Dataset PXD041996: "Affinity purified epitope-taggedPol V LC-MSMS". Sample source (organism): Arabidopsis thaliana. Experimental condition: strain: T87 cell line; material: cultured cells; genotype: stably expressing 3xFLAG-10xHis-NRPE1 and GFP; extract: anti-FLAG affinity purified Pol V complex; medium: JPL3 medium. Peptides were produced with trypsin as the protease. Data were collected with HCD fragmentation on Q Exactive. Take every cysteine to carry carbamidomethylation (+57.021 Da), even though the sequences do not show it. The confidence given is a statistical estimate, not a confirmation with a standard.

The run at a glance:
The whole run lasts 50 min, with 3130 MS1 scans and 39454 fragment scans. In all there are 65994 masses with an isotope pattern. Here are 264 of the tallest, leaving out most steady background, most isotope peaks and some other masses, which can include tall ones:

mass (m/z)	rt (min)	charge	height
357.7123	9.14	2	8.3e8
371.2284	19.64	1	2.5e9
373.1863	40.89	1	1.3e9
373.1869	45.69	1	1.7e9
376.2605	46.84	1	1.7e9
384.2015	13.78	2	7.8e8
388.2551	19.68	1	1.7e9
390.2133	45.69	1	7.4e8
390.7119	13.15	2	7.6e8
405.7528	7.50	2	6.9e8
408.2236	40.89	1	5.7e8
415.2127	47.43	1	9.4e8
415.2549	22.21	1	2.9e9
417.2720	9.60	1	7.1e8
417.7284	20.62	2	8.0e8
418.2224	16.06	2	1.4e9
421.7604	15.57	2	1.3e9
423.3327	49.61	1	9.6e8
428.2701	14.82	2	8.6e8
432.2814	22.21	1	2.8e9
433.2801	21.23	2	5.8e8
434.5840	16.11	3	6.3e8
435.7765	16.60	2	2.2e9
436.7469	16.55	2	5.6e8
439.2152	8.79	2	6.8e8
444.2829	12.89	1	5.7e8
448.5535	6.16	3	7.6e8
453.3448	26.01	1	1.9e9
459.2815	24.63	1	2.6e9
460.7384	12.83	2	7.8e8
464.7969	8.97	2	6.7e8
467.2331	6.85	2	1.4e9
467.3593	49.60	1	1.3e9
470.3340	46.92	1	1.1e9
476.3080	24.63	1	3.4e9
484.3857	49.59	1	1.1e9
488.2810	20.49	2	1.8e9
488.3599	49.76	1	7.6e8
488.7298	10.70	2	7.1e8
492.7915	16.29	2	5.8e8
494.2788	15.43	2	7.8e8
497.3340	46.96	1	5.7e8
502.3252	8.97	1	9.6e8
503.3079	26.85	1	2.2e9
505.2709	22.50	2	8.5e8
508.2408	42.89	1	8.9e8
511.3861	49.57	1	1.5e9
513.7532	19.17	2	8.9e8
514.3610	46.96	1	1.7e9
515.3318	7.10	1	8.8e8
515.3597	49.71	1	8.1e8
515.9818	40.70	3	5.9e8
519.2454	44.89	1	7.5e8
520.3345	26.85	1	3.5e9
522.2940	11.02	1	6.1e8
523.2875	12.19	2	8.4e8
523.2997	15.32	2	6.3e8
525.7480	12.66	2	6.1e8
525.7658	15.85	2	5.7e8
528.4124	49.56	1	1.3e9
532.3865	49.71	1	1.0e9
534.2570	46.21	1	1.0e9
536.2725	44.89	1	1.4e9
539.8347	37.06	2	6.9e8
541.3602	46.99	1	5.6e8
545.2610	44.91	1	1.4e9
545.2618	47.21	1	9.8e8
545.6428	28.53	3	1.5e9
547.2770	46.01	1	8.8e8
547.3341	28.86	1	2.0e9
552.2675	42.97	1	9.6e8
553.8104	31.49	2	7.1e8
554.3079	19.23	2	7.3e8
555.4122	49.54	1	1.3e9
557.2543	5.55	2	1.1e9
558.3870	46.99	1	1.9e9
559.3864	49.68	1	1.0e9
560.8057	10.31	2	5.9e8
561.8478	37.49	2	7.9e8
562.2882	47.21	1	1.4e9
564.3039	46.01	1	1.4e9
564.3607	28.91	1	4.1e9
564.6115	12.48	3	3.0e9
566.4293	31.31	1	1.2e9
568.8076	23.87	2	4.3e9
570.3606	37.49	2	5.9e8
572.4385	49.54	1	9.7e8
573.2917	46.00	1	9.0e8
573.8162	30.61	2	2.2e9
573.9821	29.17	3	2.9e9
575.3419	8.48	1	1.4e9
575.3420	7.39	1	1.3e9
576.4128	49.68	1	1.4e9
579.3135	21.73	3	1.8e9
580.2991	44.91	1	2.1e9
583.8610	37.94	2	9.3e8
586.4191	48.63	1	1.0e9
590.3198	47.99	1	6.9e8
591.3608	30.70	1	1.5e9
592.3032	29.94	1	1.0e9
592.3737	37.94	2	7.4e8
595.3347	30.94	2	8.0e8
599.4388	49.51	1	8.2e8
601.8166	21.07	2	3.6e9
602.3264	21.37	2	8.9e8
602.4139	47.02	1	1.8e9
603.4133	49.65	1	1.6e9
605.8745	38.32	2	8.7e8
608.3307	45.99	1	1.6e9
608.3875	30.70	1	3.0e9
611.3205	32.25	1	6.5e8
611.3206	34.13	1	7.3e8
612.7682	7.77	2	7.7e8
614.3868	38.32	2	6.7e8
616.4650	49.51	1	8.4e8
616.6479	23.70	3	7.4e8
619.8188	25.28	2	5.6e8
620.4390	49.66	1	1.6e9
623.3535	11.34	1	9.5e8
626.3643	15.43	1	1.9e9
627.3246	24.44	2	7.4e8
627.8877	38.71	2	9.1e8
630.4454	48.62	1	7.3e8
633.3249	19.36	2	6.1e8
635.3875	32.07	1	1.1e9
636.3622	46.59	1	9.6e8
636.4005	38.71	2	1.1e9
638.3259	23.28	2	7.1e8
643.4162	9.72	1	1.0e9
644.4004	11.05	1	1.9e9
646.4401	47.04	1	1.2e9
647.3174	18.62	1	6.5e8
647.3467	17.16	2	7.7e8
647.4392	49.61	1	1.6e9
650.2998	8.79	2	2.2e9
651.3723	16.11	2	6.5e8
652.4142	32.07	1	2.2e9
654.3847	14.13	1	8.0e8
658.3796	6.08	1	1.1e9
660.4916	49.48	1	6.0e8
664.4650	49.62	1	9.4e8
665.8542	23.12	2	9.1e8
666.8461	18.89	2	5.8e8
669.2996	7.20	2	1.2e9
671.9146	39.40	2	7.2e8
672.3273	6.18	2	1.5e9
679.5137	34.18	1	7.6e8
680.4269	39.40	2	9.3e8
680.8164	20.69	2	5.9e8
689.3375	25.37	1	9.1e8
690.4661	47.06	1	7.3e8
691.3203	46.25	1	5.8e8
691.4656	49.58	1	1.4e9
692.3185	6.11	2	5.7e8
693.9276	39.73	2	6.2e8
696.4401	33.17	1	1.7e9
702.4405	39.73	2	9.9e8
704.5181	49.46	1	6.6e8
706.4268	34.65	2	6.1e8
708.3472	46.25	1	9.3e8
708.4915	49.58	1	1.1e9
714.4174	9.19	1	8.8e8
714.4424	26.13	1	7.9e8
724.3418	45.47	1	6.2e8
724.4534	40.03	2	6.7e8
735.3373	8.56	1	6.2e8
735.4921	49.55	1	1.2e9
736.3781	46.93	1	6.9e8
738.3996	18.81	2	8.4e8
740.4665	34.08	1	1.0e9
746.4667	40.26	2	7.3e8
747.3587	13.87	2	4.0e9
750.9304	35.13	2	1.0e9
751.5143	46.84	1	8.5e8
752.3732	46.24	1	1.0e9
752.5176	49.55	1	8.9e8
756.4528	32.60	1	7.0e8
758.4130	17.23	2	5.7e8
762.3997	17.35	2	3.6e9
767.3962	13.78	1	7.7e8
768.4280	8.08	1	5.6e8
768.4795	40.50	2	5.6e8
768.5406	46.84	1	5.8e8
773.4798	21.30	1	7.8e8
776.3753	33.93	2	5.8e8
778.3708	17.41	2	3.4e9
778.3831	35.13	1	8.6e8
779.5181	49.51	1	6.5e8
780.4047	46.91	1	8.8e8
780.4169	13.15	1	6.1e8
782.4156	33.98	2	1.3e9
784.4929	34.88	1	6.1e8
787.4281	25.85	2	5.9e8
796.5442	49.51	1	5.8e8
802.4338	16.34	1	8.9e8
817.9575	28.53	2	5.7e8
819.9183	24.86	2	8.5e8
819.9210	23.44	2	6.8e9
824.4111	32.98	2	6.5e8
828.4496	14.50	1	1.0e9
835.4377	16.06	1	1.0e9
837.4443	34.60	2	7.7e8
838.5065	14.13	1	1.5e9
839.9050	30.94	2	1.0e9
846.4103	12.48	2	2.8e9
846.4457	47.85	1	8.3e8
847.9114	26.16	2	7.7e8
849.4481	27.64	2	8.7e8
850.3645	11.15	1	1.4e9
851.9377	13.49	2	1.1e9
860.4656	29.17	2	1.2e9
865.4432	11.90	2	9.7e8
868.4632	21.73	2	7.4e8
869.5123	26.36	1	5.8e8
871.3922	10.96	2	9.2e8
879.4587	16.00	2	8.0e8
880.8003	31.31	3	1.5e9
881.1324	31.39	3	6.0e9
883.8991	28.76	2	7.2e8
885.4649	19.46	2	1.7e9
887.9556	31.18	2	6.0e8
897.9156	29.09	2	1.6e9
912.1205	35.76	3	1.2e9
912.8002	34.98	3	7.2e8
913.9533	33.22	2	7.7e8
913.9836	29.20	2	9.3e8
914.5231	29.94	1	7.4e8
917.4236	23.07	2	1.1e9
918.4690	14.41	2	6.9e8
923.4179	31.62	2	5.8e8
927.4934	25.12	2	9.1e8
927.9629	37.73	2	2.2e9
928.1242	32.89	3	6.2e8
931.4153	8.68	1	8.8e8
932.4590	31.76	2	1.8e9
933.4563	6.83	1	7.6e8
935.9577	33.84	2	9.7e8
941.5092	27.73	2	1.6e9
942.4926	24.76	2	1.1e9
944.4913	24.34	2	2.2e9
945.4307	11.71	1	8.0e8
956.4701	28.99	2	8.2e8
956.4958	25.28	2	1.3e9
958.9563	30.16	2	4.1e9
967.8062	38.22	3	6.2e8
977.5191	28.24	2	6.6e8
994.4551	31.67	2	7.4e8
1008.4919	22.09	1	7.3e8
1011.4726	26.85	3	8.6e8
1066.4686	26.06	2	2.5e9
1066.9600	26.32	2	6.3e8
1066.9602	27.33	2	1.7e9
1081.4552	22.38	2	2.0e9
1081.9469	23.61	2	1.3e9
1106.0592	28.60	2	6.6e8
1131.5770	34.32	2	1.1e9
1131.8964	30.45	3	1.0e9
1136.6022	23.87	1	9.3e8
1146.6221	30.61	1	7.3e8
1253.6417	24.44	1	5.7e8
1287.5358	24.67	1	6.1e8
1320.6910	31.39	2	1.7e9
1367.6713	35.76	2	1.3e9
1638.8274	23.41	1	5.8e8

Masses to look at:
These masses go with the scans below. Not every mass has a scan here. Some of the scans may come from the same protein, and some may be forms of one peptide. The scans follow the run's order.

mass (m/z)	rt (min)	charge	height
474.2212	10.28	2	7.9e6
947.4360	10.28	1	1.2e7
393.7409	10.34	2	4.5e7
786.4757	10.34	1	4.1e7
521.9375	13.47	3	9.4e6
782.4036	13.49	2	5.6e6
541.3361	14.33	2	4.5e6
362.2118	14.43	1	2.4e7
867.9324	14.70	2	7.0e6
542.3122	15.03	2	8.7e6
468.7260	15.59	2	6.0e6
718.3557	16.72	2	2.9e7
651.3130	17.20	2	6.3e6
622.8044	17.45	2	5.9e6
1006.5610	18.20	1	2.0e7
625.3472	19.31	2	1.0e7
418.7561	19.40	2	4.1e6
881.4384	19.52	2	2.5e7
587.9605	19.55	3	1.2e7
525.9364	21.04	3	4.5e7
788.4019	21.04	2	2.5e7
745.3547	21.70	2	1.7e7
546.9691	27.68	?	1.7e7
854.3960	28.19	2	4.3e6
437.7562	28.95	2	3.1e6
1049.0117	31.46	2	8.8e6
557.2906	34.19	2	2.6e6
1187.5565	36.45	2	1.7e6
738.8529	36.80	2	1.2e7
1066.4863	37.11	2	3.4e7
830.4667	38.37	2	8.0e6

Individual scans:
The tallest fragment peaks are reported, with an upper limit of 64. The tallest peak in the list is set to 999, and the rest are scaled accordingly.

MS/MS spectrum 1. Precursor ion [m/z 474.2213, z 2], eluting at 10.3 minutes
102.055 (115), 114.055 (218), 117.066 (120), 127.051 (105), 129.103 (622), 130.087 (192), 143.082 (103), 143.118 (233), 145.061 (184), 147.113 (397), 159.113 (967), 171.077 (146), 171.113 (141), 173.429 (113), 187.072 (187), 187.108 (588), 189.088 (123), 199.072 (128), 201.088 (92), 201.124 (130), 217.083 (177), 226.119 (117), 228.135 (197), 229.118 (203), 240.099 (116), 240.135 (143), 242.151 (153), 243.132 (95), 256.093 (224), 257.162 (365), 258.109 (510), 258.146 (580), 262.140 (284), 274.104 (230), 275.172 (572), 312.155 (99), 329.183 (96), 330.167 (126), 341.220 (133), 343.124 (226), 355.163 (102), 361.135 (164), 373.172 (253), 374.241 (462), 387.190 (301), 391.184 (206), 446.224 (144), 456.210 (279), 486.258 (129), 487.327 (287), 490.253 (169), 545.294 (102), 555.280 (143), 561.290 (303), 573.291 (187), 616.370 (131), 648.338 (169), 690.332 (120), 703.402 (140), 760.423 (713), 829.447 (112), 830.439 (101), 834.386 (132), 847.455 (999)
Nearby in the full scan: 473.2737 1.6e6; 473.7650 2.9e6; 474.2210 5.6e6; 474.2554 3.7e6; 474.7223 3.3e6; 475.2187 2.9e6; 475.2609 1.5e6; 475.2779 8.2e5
Shortlist:
- (+42.01)-AGSEAVEDK 0.99
Peak annotations:
mz,ion
147.11,y1
262.14,y2
391.18,y3
490.25,y4
561.29,y5
690.33,y6
834.39,y8
114.06,b1
171.08,b2
258.11,b3
129.10,y1-H2O
130.09,y1-NH3
373.17,y3-H2O
240.10,b3-H2O
143.08,a2
256.09,int(GSE-H2O)
274.10,int(GSE)
387.19,int(SEAV)
102.06,imm E

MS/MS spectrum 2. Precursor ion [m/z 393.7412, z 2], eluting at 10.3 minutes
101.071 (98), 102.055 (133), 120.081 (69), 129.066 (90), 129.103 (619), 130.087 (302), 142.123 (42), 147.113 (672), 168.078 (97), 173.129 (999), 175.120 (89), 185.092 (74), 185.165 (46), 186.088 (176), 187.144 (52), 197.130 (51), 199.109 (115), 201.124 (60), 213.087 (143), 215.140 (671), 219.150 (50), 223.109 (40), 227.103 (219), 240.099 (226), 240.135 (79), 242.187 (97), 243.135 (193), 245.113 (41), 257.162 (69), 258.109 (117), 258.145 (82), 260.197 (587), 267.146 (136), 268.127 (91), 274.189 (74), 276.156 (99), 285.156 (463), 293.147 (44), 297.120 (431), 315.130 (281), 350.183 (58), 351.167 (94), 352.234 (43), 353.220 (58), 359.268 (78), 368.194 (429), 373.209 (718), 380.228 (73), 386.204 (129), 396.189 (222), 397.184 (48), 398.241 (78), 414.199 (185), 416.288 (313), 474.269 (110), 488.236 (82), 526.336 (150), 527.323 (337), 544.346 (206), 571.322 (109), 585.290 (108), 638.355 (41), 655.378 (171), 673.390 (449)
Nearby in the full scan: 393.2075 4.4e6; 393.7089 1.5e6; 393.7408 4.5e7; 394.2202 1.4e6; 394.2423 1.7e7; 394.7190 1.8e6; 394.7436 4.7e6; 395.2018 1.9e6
Shortlist:
- IEQGVIK 0.99
Peak annotations:
mz,ion
147.11,y1
260.20,y2
359.27,y3
416.29,y4
544.35,y5
673.39,y6
243.14,b2
129.10,y1-H2O
130.09,y1-NH3
242.19,y2-H2O
527.32,y5-NH3
655.38,y6-H2O
215.14,a2
285.16,int(QGV)
297.12,int(EQG-H2O)
315.13,int(EQG)
398.24,int(QGVI)
414.20,int(EQGV)
101.07,imm Q
102.06,imm E

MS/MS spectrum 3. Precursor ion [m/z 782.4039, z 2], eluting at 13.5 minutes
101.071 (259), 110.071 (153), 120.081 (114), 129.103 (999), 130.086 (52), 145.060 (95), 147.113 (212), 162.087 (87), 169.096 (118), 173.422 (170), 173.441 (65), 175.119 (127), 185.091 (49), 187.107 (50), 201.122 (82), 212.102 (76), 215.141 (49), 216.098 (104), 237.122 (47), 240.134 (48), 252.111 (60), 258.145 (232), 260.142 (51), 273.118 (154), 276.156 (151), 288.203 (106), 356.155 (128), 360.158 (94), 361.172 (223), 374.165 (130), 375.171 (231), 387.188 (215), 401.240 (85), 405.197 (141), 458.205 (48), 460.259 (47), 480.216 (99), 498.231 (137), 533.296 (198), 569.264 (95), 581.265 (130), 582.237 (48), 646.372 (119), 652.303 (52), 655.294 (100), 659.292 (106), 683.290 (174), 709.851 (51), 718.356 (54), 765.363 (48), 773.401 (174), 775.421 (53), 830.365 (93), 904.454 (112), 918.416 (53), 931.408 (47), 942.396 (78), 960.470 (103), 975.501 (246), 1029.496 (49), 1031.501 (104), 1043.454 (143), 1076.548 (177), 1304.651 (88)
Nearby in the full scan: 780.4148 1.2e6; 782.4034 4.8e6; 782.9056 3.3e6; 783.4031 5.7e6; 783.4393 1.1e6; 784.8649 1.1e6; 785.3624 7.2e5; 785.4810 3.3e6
Shortlist:
- KMDLTAEELKEEK 0.99
Peak annotations:
mz,ion
147.11,y1
276.16,y2
405.20,y3
533.30,y4
646.37,y5
775.42,y6
904.45,y7
975.50,y8
1076.55,y9
1304.65,y11
718.36,y12²⁺
260.14,b2
375.17,b3
918.42,b8
1031.50,b9
129.10,y1-H2O
130.09,y1-NH3
258.15,y2-H2O
387.19,y3-H2O
709.85,y12-NH3²⁺
773.40,p-H2O²⁺
360.16,int(MDL)

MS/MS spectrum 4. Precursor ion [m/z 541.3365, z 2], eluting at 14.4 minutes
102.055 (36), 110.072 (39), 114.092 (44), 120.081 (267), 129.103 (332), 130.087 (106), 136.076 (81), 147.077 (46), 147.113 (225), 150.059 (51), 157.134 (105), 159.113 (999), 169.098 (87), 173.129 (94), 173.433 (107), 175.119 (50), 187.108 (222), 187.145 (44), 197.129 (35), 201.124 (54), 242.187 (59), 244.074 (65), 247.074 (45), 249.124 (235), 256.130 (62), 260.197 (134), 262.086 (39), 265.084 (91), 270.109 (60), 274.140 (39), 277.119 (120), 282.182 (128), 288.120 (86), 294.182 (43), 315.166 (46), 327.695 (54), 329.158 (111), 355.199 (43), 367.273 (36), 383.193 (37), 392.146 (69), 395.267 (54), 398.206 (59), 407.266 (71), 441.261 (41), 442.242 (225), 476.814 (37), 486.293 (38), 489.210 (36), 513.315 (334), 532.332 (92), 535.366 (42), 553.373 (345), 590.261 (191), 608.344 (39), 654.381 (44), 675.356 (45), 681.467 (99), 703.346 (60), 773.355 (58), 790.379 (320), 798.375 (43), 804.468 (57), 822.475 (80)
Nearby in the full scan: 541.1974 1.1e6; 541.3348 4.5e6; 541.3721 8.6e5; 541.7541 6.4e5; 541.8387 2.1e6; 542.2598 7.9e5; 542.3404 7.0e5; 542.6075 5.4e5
Shortlist:
- EGTLKPPVIK 0.99
Peak annotations:
mz,ion
147.11,y1
260.20,y2
553.37,y5
681.47,y6
476.81,y9²⁺
288.12,b3
822.48,b8
129.10,y1-H2O
130.09,y1-NH3
242.19,y2-H2O
270.11,b3-H2O
383.19,b4-H2O
608.34,b6-H2O
804.47,b8-H2O
102.06,a1
532.33,p-H2O²⁺
294.18,int(PPV)
407.27,int(PPVI)

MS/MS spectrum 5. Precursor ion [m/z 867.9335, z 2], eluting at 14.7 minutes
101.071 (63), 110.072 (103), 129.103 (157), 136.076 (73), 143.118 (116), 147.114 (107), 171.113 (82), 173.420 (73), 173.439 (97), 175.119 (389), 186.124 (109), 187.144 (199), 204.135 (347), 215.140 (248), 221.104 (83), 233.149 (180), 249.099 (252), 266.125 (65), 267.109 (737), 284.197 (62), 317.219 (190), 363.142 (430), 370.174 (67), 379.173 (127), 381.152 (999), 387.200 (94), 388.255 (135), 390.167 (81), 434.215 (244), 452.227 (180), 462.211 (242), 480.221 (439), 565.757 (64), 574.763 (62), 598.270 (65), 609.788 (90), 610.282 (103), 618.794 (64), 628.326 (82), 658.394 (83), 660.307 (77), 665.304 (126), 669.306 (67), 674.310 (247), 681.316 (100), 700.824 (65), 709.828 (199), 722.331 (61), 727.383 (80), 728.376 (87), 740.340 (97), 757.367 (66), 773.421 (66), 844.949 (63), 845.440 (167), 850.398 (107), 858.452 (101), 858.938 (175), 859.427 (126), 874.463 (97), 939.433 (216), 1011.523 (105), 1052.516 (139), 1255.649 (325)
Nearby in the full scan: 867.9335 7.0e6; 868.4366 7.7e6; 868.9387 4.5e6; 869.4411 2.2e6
Shortlist:
- EHNVPFHTDAAQAIGK 0.99
Peak annotations:
mz,ion
147.11,y1
204.14,y2
317.22,y3
388.26,y4
658.39,y7
773.42,y8
874.46,y9
1011.52,y10
1255.65,y12
628.33,y12²⁺
267.11,b2
381.15,b3
480.22,b4
574.76,b10²⁺
610.28,b11²⁺
674.31,b12²⁺
709.83,b13²⁺
129.10,y1-H2O
186.12,y2-H2O
249.10,b2-H2O
363.14,b3-H2O
462.21,b4-H2O
565.76,b10-H2O²⁺
665.30,b12-H2O²⁺
700.82,b13-H2O²⁺
757.37,b14-H2O²⁺
452.23,a4
859.43,p-NH3²⁺
143.12,int(IG-CO)
171.11,int(IG)
101.07,imm Q
110.07,imm H

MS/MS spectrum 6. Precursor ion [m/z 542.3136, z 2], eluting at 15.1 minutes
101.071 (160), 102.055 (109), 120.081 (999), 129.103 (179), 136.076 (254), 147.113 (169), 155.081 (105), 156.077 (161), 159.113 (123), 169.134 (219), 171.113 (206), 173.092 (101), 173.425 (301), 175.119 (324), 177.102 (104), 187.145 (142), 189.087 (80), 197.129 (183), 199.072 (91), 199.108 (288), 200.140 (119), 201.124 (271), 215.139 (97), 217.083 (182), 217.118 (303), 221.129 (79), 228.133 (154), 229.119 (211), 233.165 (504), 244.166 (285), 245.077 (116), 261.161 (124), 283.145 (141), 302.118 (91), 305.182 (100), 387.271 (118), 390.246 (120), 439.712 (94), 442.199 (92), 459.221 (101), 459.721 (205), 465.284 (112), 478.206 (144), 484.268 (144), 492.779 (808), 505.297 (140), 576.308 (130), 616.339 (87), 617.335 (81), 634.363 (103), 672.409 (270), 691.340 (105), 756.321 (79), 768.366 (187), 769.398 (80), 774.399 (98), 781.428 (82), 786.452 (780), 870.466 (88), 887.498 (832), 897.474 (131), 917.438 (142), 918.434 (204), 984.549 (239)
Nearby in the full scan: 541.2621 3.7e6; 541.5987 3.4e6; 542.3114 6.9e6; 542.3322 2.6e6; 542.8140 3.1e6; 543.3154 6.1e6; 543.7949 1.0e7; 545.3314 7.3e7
Shortlist:
- VPTNEGVLVR 0.99
Peak annotations:
mz,ion
175.12,y1
387.27,y3
672.41,y6
786.45,y7
887.50,y8
984.55,y9
492.78,y9²⁺
197.13,b2
870.47,y8-NH3
484.27,y9-NH3²⁺
169.13,a2
102.06,imm E

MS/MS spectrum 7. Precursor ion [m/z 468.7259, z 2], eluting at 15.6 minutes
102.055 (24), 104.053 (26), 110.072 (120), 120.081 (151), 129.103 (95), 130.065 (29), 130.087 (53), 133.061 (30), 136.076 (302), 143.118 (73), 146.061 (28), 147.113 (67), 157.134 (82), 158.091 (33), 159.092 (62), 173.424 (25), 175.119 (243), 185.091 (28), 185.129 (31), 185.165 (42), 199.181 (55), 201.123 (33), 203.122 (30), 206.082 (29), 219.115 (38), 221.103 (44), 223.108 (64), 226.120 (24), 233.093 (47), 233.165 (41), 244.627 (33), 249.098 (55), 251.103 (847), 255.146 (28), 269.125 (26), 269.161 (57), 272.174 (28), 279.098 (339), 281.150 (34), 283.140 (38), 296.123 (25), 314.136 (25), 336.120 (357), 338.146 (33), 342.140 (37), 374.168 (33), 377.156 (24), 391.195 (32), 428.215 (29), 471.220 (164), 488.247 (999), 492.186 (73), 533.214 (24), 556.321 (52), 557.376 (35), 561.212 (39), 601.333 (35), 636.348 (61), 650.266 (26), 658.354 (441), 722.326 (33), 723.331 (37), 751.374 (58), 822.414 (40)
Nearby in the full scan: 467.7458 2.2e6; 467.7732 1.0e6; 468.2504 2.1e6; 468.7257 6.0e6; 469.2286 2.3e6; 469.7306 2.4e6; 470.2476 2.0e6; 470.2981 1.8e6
Shortlist:
- DYGIPSER 0.99
Peak annotations:
mz,ion
175.12,y1
391.20,y3
488.25,y4
244.63,y4²⁺
601.33,y5
658.35,y6
279.10,b2
336.12,b3
158.09,y1-NH3
374.17,y3-NH3
471.22,y4-NH3
251.10,a2
185.09,int(PS)
296.12,int(PSE-H2O)
314.14,int(PSE)
102.06,imm E
136.08,imm Y

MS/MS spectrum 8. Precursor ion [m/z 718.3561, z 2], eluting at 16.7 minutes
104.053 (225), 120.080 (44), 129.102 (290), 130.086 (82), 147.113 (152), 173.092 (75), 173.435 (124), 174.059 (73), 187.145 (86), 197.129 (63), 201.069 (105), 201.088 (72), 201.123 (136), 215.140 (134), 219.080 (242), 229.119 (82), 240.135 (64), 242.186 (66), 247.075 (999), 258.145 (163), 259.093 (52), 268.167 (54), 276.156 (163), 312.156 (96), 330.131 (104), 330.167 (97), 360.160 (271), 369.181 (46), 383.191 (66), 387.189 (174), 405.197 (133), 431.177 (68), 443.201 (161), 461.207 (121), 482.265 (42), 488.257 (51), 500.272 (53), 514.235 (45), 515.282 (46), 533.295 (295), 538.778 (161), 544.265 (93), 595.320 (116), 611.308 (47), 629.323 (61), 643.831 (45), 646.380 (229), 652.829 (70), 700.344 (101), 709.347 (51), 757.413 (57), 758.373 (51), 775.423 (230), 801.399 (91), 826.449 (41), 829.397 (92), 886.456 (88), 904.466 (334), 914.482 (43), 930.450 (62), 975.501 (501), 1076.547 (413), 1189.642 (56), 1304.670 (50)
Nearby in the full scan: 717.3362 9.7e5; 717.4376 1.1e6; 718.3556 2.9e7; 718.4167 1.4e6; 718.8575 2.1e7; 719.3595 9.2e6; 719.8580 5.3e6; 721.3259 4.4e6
Relative to scan 3, the neutral mass is about 128.10 Da lighter. The peaks in common include scan 3's y3, y4, y5, y6, y7, y8, y9 and y11. Shifted by that mass: that scan's b3 to 247.08 (b2 here).
Shortlist:
- MDLTAEELKEEK 0.99
Peak annotations:
mz,ion
147.11,y1
276.16,y2
405.20,y3
533.30,y4
646.38,y5
775.42,y6
904.47,y7
975.50,y8
488.26,y8²⁺
1076.55,y9
538.78,y9²⁺
1189.64,y10
595.32,y10²⁺
1304.67,y11
652.83,y11²⁺
247.08,b2
360.16,b3
461.21,b4
129.10,y1-H2O
130.09,y1-NH3
258.15,y2-H2O
387.19,y3-H2O
515.28,y4-H2O
757.41,y6-H2O
886.46,y7-H2O
643.83,y11-H2O²⁺
443.20,b4-H2O
514.24,b5-H2O
219.08,a2
709.35,p-H2O²⁺
173.09,int(TA)
187.15,int(LT-CO)
197.13,int(LT-H2O)
201.09,int(AE)
201.12,int(DL-CO)
215.14,int(LT)
229.12,int(DL)
242.19,int(LK)
259.09,int(EE)
312.16,int(DLT-H2O)
330.13,int(AEE)
330.17,int(DLT)
431.18,int(TAEE)
500.27,int(EELK)
104.05,imm M

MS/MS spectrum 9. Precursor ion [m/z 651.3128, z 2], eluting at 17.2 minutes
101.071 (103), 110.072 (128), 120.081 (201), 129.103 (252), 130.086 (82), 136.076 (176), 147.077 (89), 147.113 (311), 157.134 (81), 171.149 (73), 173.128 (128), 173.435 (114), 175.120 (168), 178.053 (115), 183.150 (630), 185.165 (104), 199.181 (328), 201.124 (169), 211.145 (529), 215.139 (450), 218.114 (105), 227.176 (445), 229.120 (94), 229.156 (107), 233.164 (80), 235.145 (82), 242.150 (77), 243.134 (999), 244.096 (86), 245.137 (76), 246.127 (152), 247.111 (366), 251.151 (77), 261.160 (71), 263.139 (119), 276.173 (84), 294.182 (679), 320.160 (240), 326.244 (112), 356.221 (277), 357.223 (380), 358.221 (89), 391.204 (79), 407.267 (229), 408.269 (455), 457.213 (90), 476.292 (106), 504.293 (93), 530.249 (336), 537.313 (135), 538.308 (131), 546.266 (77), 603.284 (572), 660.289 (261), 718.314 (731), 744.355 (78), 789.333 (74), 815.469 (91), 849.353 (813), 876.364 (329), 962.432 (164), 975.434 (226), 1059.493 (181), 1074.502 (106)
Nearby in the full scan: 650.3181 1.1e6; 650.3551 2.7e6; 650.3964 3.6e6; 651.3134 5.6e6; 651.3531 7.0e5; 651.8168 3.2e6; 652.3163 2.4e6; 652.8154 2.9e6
Shortlist:
- LEPLMN(+0.98)GGGQER 0.99
Peak annotations:
mz,ion
175.12,y1
546.27,y5
603.28,y6
718.31,y7
849.35,y8
962.43,y9
1059.49,y10
530.25,y10²⁺
243.13,b2
215.14,a2
457.21,int(PLMN(+0.98))
101.07,imm Q

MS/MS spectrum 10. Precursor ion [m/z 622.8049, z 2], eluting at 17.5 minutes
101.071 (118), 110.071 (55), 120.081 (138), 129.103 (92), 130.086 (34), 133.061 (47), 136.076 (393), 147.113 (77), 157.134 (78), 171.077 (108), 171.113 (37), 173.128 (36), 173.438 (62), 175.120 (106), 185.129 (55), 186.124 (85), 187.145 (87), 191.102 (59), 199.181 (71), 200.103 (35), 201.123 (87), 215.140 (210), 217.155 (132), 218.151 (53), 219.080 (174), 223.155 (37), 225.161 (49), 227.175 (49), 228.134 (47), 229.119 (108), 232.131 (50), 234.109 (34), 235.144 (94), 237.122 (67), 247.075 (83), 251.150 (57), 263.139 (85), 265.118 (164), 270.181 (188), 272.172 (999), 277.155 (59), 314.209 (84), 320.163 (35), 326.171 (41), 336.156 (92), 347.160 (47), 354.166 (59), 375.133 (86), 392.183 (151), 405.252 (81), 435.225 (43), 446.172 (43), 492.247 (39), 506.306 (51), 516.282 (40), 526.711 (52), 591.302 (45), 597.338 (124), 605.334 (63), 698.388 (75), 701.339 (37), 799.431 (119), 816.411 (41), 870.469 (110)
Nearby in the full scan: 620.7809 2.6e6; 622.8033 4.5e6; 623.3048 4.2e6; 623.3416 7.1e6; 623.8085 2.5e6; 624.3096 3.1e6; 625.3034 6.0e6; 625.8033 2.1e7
Shortlist:
- DMQATTPIDPR 0.99
Peak annotations:
mz,ion
175.12,y1
272.17,y2
597.34,y5
698.39,y6
799.43,y7
870.47,y8
247.08,b2
375.13,b3
446.17,b4
219.08,a2
326.17,int(PID)
101.07,imm Q

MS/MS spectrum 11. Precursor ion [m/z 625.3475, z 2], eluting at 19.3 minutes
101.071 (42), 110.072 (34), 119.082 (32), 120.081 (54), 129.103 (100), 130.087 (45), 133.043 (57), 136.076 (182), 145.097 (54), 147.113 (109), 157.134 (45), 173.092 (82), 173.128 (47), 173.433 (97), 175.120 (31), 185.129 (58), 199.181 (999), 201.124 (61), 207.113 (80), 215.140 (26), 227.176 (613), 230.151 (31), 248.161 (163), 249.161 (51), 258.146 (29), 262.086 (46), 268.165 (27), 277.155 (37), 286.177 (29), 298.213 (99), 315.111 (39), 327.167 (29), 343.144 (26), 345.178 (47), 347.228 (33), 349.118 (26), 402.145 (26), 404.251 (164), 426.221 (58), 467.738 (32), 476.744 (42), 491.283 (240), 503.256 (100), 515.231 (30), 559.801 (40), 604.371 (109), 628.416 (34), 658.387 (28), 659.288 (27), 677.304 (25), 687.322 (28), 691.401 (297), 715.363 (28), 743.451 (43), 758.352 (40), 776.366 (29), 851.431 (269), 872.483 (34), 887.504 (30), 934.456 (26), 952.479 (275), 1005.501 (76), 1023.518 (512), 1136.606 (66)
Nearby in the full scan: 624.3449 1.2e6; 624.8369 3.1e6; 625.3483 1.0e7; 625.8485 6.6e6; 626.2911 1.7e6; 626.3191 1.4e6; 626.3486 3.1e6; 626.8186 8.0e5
Shortlist:
- ILATCSLSGVTK 0.99
Peak annotations:
mz,ion
147.11,y1
248.16,y2
347.23,y3
404.25,y4
491.28,y5
604.37,y6
691.40,y7
851.43,y8
426.22,y8²⁺
952.48,y9
476.74,y9²⁺
1023.52,y10
1136.61,y11
227.18,b2
298.21,b3
129.10,y1-H2O
130.09,y1-NH3
230.15,y2-H2O
467.74,y9-H2O²⁺
1005.50,y10-H2O
503.26,y10-H2O²⁺
559.80,y11-H2O²⁺
199.18,a2
145.10,int(AT-CO)
157.13,int(LA-CO)
173.09,int(AT)
173.13,int(SL-CO)
185.13,int(LA)
201.12,int(SL)
258.15,int(LSG)
262.09,int(TC)
268.17,int(LAT-H2O)
286.18,int(LAT)
345.18,int(SLSG)
349.12,int(TCS)
133.04,imm C(cam)

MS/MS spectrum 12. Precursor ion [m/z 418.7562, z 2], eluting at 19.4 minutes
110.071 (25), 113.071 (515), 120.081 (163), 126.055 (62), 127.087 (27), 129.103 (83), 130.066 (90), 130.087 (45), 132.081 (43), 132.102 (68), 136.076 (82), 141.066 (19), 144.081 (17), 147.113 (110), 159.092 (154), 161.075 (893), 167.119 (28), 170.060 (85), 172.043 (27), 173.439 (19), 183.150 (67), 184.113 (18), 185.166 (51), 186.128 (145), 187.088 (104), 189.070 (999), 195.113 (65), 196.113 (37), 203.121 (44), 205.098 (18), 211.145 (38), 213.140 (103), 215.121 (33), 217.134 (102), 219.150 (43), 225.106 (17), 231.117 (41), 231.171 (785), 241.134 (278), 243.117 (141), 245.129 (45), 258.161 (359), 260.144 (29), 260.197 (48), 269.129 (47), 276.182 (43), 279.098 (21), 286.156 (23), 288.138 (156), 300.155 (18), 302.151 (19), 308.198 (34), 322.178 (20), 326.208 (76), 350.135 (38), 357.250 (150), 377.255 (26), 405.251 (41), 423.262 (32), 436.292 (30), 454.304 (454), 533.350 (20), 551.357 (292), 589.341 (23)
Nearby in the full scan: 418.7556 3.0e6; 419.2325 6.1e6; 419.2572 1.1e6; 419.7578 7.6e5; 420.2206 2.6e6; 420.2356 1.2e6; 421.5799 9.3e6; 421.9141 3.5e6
Shortlist:
- WVPPPIK 0.99
Peak annotations:
mz,ion
147.11,y1
260.20,y2
357.25,y3
454.30,y4
551.36,y5
276.18,y5²⁺
286.16,b2
129.10,y1-H2O
130.09,y1-NH3
436.29,y4-H2O
258.16,a2
308.20,int(PPI)
405.25,int(PPPI)
159.09,imm W

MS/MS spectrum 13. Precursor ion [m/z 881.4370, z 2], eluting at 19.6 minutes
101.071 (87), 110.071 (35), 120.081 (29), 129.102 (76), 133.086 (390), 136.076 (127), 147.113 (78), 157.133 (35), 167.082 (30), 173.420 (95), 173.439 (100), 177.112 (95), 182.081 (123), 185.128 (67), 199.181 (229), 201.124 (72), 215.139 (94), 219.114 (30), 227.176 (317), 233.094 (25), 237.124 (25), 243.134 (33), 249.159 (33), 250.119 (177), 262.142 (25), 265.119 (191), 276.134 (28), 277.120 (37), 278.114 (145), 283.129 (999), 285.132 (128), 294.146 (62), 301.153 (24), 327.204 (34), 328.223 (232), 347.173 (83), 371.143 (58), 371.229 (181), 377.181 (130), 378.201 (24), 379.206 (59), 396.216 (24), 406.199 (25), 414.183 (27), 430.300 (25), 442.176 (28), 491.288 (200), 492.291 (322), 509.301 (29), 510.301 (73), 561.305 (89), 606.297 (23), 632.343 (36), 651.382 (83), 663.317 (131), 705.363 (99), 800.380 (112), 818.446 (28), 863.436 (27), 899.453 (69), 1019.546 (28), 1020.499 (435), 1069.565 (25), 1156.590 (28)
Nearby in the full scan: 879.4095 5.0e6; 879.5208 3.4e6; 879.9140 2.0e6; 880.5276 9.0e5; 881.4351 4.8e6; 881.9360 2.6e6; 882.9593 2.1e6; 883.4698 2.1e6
Shortlist:
- NYVTQSAVVHGLEGCK 0.99
Peak annotations:
mz,ion
147.11,y1
663.32,y6
800.38,y7
899.45,y8
1069.57,y10
278.11,b2
377.18,b3
606.30,b5
863.44,b8
1156.59,b11
129.10,y1-H2O
250.12,a2
101.07,imm Q
110.07,imm H
136.08,imm Y

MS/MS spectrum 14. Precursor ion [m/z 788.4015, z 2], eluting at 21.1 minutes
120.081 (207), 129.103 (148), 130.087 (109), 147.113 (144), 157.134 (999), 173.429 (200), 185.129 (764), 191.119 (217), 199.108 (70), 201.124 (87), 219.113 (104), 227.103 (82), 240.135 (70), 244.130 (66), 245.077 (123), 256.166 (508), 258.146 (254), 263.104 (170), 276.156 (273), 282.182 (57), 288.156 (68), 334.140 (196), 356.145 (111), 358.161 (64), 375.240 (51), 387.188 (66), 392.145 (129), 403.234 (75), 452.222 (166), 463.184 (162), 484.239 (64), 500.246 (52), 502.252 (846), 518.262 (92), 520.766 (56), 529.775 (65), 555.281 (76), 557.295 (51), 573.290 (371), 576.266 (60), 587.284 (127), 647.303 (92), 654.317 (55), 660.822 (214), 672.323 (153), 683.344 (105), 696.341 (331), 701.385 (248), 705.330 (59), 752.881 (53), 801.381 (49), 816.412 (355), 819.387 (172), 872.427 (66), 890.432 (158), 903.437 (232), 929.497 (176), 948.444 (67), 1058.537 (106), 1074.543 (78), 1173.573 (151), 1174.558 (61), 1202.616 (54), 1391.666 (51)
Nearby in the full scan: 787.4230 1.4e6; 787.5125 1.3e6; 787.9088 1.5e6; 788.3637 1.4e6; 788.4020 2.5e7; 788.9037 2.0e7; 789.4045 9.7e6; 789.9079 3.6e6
Shortlist:
- AIAFDEIDKAPEEK 0.99
Peak annotations:
mz,ion
147.11,y1
276.16,y2
502.25,y4
573.29,y5
701.39,y6
816.41,y7
929.50,y8
1058.54,y9
529.78,y9²⁺
1173.57,y10
587.28,y10²⁺
660.82,y11²⁺
1391.67,y12
696.34,y12²⁺
752.88,y13²⁺
185.13,b2
256.17,b3
403.23,b4
518.26,b5
647.30,b6
1074.54,b10
129.10,y1-H2O
130.09,y1-NH3
258.15,y2-H2O
387.19,y3-H2O
484.24,y4-H2O
555.28,y5-H2O
520.77,y9-H2O²⁺
157.13,a2
375.24,a4
191.12,int(AF-CO)
199.11,int(PE-CO)
219.11,int(AF)
227.10,int(PE)
244.13,int(DK)
245.08,int(DE)
263.10,int(FD)
334.14,int(AFD)
356.15,int(PEE)
358.16,int(DEI)
392.15,int(FDE)
463.18,int(AFDE)
120.08,imm F

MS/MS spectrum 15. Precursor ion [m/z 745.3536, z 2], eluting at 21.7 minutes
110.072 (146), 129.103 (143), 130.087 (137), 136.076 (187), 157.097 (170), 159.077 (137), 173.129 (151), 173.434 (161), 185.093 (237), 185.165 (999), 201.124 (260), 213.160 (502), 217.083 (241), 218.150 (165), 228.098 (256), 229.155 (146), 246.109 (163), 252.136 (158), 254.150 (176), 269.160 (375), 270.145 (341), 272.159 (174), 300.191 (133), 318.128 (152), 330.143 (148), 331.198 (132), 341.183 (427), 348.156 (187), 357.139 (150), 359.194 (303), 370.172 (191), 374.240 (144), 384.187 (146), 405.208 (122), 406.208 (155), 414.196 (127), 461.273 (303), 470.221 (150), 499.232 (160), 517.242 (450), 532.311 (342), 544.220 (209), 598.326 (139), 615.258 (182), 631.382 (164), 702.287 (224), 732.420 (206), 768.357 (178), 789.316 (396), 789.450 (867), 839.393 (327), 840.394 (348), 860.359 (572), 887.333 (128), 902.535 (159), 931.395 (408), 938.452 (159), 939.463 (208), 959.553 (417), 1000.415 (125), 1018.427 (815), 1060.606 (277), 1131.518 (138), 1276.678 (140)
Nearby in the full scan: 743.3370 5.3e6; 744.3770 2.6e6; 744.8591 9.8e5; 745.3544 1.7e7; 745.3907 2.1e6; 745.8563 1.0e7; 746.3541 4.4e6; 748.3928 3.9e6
Shortlist:
- LSSALSAASSACDHI 0.99
Peak annotations:
mz,ion
269.16,y2
384.19,y3
544.22,y4
615.26,y5
702.29,y6
789.32,y7
860.36,y8
931.40,y9
1018.43,y10
1131.52,y11
201.12,b2
359.19,b4
1000.42,y10-H2O
270.15,b3-H2O
341.18,b4-H2O
173.13,a2
331.20,a4
228.10,int(SSA-H2O)
246.11,int(SSA)
254.15,int(SAL-H2O)
272.16,int(SAL)
110.07,imm H

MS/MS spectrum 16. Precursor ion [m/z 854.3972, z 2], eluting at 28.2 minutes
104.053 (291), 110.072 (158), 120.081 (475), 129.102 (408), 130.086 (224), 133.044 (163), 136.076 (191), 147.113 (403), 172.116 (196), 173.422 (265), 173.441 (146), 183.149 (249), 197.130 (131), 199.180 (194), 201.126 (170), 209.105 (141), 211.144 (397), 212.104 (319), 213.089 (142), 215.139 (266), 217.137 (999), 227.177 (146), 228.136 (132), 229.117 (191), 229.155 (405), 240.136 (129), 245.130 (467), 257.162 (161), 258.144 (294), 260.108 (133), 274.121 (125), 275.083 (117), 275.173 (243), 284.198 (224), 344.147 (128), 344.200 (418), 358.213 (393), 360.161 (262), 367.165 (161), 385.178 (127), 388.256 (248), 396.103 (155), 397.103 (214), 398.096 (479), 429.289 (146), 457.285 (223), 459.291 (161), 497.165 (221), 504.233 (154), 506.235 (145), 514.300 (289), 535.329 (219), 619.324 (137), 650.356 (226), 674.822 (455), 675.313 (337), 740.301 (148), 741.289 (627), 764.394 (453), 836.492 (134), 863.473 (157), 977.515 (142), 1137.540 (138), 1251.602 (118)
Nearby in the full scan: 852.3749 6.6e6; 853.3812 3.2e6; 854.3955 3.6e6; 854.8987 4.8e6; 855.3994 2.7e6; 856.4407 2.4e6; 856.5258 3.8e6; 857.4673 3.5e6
Shortlist:
- MLDPNCNVNDFLQK 0.99
Peak annotations:
mz,ion
147.11,y1
275.17,y2
388.26,y3
535.33,y4
650.36,y5
764.39,y6
863.47,y7
977.52,y8
1137.54,y9
1251.60,y10
674.82,y11²⁺
245.13,b2
360.16,b3
129.10,y1-H2O
130.09,y1-NH3
257.16,y2-H2O
258.14,y2-NH3
217.14,a2
104.05,imm M
120.08,imm F
133.04,imm C(cam)

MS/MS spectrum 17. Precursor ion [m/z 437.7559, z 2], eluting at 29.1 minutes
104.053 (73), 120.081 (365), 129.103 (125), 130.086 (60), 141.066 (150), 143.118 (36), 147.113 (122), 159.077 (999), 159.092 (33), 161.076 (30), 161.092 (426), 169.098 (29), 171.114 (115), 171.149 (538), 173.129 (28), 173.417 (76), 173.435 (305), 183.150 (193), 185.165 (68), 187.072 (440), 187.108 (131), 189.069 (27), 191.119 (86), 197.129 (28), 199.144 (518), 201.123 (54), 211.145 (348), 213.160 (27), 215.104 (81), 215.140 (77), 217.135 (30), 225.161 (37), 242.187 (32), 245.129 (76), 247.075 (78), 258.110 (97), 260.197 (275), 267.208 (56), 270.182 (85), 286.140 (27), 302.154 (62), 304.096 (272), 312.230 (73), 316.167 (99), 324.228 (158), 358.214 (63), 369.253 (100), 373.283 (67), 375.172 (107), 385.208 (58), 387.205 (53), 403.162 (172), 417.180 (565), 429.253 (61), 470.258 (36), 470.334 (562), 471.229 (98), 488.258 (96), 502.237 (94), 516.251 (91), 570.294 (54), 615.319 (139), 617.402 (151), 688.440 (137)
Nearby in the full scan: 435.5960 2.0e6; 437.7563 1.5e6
Shortlist:
- DAAFPLLK 0.99
Peak annotations:
mz,ion
147.11,y1
260.20,y2
373.28,y3
470.33,y4
617.40,y5
688.44,y6
187.07,b2
258.11,b3
615.32,b6
129.10,y1-H2O
130.09,y1-NH3
242.19,y2-H2O
159.08,a2
316.17,int(AFP)
324.23,int(PLL)
358.21,int(FPL)
387.21,int(AAFP)
429.25,int(AFPL)
120.08,imm F

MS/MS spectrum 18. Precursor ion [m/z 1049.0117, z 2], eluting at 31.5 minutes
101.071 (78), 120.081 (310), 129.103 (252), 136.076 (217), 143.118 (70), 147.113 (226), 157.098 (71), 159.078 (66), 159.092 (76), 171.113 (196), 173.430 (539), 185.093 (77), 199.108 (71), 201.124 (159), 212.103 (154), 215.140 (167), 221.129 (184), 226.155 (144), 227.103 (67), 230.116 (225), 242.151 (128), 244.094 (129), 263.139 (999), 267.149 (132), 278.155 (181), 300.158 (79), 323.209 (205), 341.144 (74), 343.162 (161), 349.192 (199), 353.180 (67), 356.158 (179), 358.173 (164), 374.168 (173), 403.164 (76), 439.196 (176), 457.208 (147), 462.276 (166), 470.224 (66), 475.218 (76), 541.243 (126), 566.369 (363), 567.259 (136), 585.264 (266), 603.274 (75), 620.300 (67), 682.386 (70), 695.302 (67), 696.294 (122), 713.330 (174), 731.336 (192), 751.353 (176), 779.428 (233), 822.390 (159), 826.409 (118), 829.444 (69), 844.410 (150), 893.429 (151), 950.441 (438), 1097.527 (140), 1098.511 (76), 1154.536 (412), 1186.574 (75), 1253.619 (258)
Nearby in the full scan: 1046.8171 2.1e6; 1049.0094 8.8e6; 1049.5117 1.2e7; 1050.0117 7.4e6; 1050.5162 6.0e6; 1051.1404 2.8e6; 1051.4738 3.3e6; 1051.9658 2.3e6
Shortlist:
- SGTGATQQIVGFGAACELAMK 0.99
Peak annotations:
mz,ion
147.11,y1
278.16,y2
349.19,y3
462.28,y4
751.35,y6
822.39,y7
893.43,y8
950.44,y9
1097.53,y10
1154.54,y11
1253.62,y12
374.17,b5
475.22,b6
603.27,b7
731.34,b8
844.41,b9
129.10,y1-H2O
356.16,b5-H2O
457.21,b6-H2O
585.26,b7-H2O
713.33,b8-H2O
826.41,b9-H2O
157.10,int(VG)
159.08,int(GT)
212.10,int(TQ-H2O)
230.12,int(TQ)
242.15,int(QI)
358.17,int(TQQ)
403.16,int(CEL)
101.07,imm Q
120.08,imm F

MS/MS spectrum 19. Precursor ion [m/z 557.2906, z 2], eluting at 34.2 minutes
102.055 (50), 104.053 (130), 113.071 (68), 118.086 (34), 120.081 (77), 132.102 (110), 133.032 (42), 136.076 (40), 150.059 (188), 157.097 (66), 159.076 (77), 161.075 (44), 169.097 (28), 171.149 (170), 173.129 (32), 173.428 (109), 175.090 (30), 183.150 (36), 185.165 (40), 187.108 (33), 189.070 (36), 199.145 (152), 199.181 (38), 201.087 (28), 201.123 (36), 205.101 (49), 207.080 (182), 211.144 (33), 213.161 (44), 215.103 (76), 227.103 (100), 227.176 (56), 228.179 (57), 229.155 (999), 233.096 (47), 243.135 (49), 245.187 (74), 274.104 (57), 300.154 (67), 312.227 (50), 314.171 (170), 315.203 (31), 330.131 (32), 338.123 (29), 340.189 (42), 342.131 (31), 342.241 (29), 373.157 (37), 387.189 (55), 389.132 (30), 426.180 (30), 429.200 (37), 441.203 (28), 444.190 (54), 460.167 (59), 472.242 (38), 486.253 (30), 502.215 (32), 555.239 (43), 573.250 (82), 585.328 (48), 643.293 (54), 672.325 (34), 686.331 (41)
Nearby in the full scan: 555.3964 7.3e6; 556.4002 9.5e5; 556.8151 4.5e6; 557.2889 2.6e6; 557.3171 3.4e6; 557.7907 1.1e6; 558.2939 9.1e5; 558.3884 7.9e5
Shortlist:
- VDVVDDPELL 0.70
Peak annotations:
mz,ion
132.10,y1
245.19,y2
215.10,b2
314.17,b3
643.29,b6
227.18,y2-H2O
187.11,a2
102.06,imm E

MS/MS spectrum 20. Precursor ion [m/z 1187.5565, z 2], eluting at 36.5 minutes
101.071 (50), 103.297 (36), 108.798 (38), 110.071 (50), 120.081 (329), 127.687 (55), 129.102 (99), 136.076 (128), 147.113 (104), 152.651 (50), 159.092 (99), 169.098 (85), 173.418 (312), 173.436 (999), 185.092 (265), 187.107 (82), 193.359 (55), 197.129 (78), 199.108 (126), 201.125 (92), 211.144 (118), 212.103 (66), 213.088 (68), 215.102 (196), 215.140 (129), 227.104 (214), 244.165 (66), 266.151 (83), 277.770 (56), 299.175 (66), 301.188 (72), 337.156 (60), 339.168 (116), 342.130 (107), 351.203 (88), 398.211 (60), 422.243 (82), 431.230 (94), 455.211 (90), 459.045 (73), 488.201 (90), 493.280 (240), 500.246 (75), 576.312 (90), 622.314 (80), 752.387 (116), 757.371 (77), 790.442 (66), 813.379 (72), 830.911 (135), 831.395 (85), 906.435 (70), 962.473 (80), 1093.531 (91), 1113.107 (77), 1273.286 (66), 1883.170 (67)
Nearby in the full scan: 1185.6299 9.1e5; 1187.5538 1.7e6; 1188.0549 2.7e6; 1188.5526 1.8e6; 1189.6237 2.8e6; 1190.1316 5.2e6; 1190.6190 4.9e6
Shortlist:
- VDASDPEPEDLIDDQLEAAGFK 0.90
Peak annotations:
mz,ion
147.11,y1
351.20,y3
422.24,y4
493.28,y5
622.31,y6
1093.53,y10
830.91,y15²⁺
215.10,b2
488.20,b5
129.10,y1-H2O
187.11,a2
342.13,int(DPE)
101.07,imm Q
120.08,imm F

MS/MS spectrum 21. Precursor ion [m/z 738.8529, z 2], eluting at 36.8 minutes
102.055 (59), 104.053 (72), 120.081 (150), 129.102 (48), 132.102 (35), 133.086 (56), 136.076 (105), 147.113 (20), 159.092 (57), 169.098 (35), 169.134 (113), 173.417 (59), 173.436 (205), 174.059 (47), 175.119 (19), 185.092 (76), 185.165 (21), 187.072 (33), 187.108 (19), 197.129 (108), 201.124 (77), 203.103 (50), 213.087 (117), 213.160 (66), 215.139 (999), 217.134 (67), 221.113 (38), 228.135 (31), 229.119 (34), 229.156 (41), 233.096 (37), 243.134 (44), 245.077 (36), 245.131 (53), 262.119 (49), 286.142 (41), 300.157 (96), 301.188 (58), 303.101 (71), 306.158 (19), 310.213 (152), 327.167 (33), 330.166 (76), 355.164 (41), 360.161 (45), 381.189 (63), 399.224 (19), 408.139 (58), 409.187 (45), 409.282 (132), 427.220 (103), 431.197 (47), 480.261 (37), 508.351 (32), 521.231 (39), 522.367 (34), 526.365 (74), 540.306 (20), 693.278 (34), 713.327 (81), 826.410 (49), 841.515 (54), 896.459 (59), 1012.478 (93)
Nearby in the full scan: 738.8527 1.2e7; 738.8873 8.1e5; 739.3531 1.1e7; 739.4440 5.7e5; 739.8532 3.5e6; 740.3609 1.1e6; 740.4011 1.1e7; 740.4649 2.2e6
Shortlist:
- LMDAVDEYIPDPV 0.99
Peak annotations:
mz,ion
215.14,y2
330.17,y3
427.22,y4
540.31,y5
245.13,b2
360.16,b3
431.20,b4
197.13,y2-H2O
217.13,a2
286.14,int(DAV)
408.14,int(DEY)
102.06,imm E
104.05,imm M
136.08,imm Y

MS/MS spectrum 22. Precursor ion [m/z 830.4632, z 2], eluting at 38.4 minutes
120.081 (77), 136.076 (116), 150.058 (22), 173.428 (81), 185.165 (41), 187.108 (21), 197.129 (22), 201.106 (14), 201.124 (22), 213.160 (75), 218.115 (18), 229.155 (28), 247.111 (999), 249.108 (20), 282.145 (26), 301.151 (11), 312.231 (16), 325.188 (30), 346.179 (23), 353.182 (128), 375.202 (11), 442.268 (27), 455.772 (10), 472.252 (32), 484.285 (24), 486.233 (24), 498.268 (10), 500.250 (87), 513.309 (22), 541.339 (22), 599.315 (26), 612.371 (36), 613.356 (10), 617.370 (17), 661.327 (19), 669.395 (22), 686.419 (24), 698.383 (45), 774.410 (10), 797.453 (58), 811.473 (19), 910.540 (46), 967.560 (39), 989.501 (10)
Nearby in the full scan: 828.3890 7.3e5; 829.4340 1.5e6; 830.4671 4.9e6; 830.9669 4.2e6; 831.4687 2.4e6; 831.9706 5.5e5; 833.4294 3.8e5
Shortlist:
- VLVTGAAGQIGYALVPM 0.99
Peak annotations:
mz,ion
150.06,y1
247.11,y2
346.18,y3
213.16,b2
312.23,b3
541.34,b6
612.37,b7
669.40,b8
797.45,b9
910.54,b10
967.56,b11
185.17,a2
197.13,int(VP)
201.12,int(VT)
301.15,int(TGAA)
136.08,imm Y

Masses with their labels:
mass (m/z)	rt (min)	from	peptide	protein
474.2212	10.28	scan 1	(+42.01)-AGSEAVEDK	CBSCBS2
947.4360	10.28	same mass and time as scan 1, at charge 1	(+42.01)-AGSEAVEDK	CBSCBS2
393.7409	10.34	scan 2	IEQGVIK	TUFA
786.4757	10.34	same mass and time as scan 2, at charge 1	IEQGVIK	TUFA
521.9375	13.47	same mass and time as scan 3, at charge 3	KMDLTAEELKEEK	MDH1 (or a close relative)
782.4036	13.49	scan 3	KMDLTAEELKEEK	MDH1 (or a close relative)
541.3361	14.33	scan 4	EGTLKPPVIK	PAP3
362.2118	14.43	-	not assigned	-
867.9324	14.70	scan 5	EHNVPFHTDAAQAIGK	NIFS1
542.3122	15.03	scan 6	VPTNEGVLVR	DEGP2
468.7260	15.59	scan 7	DYGIPSER	DEGP2
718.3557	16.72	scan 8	MDLTAEELKEEK	MDH1 (or a close relative)
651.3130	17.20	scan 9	LEPLMN(+0.98)GGGQER	NIFS1
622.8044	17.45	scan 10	DMQATTPIDPR	NIFS1
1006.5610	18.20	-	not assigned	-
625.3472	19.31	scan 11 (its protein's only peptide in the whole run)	ILATCSLSGVTK	LIS (rests on one peptide)
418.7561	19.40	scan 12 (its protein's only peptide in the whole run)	WVPPPIK	hypothetical protein (A0A7G2EEC1) (rests on one peptide)
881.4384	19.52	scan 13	NYVTQSAVVHGLEGCK	CBSCBS2
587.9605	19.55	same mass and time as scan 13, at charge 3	NYVTQSAVVHGLEGCK	CBSCBS2
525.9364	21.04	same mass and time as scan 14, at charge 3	AIAFDEIDKAPEEK	TUFA
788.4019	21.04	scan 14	AIAFDEIDKAPEEK	TUFA
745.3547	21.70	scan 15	LSSALSAASSACDHI	MDH1 (or a close relative)
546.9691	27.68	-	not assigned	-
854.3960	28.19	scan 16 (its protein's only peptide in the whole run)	MLDPNCNVNDFLQK	NIH (rests on one peptide)
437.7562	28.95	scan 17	DAAFPLLK	MDH1 (or a close relative)
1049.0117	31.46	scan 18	SGTGATQQIVGFGAACELAMK	NIFS1
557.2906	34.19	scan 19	VDVVDDPELL (uncertain)	TUFA, if the peptide is right
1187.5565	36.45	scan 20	VDASDPEPEDLIDDQLEAAGFK	HDT3
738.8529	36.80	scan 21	LMDAVDEYIPDPV	TUFA
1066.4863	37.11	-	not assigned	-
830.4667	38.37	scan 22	VLVTGAAGQIGYALVPM	MDH1 (or a close relative)

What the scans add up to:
- Scans 1 and 13: 2 peptides of SNF1-related protein kinase regulatory subunit gamma-1-like (CBSCBS2, Q9CAR3). These scans cover residues 2-10 and 256-271 of its 447 residues.
- Scans 2, 14 and 21: 3 peptides of Elongation factor Tu, mitochondrial (TUFA, Q9ZT91). These scans cover residues 99-112, 249-261 and 289-295 of its 454 residues. Scan 19 may belong here too.
- Scans 3, 8, 15, 17 and 22: 5 peptides of Malate dehydrogenase 1, cytoplasmic (MDH1, P93819). These scans cover residues 8-24, 60-67, 241-255 and 312-324 of its 332 residues. Each could also come from a close relative.
- Scans 5, 9, 10 and 18: 4 peptides of Cysteine desulfurase, mitochondrial (NIFS1, O49543). These scans cover residues 58-68, 220-235, 274-285 and 289-309 of its 453 residues.
- Scans 6 and 7: 2 peptides of Protease Do-like 2, chloroplastic (DEGP2, O82261). These scans cover residues 341-350 and 560-567 of its 607 residues.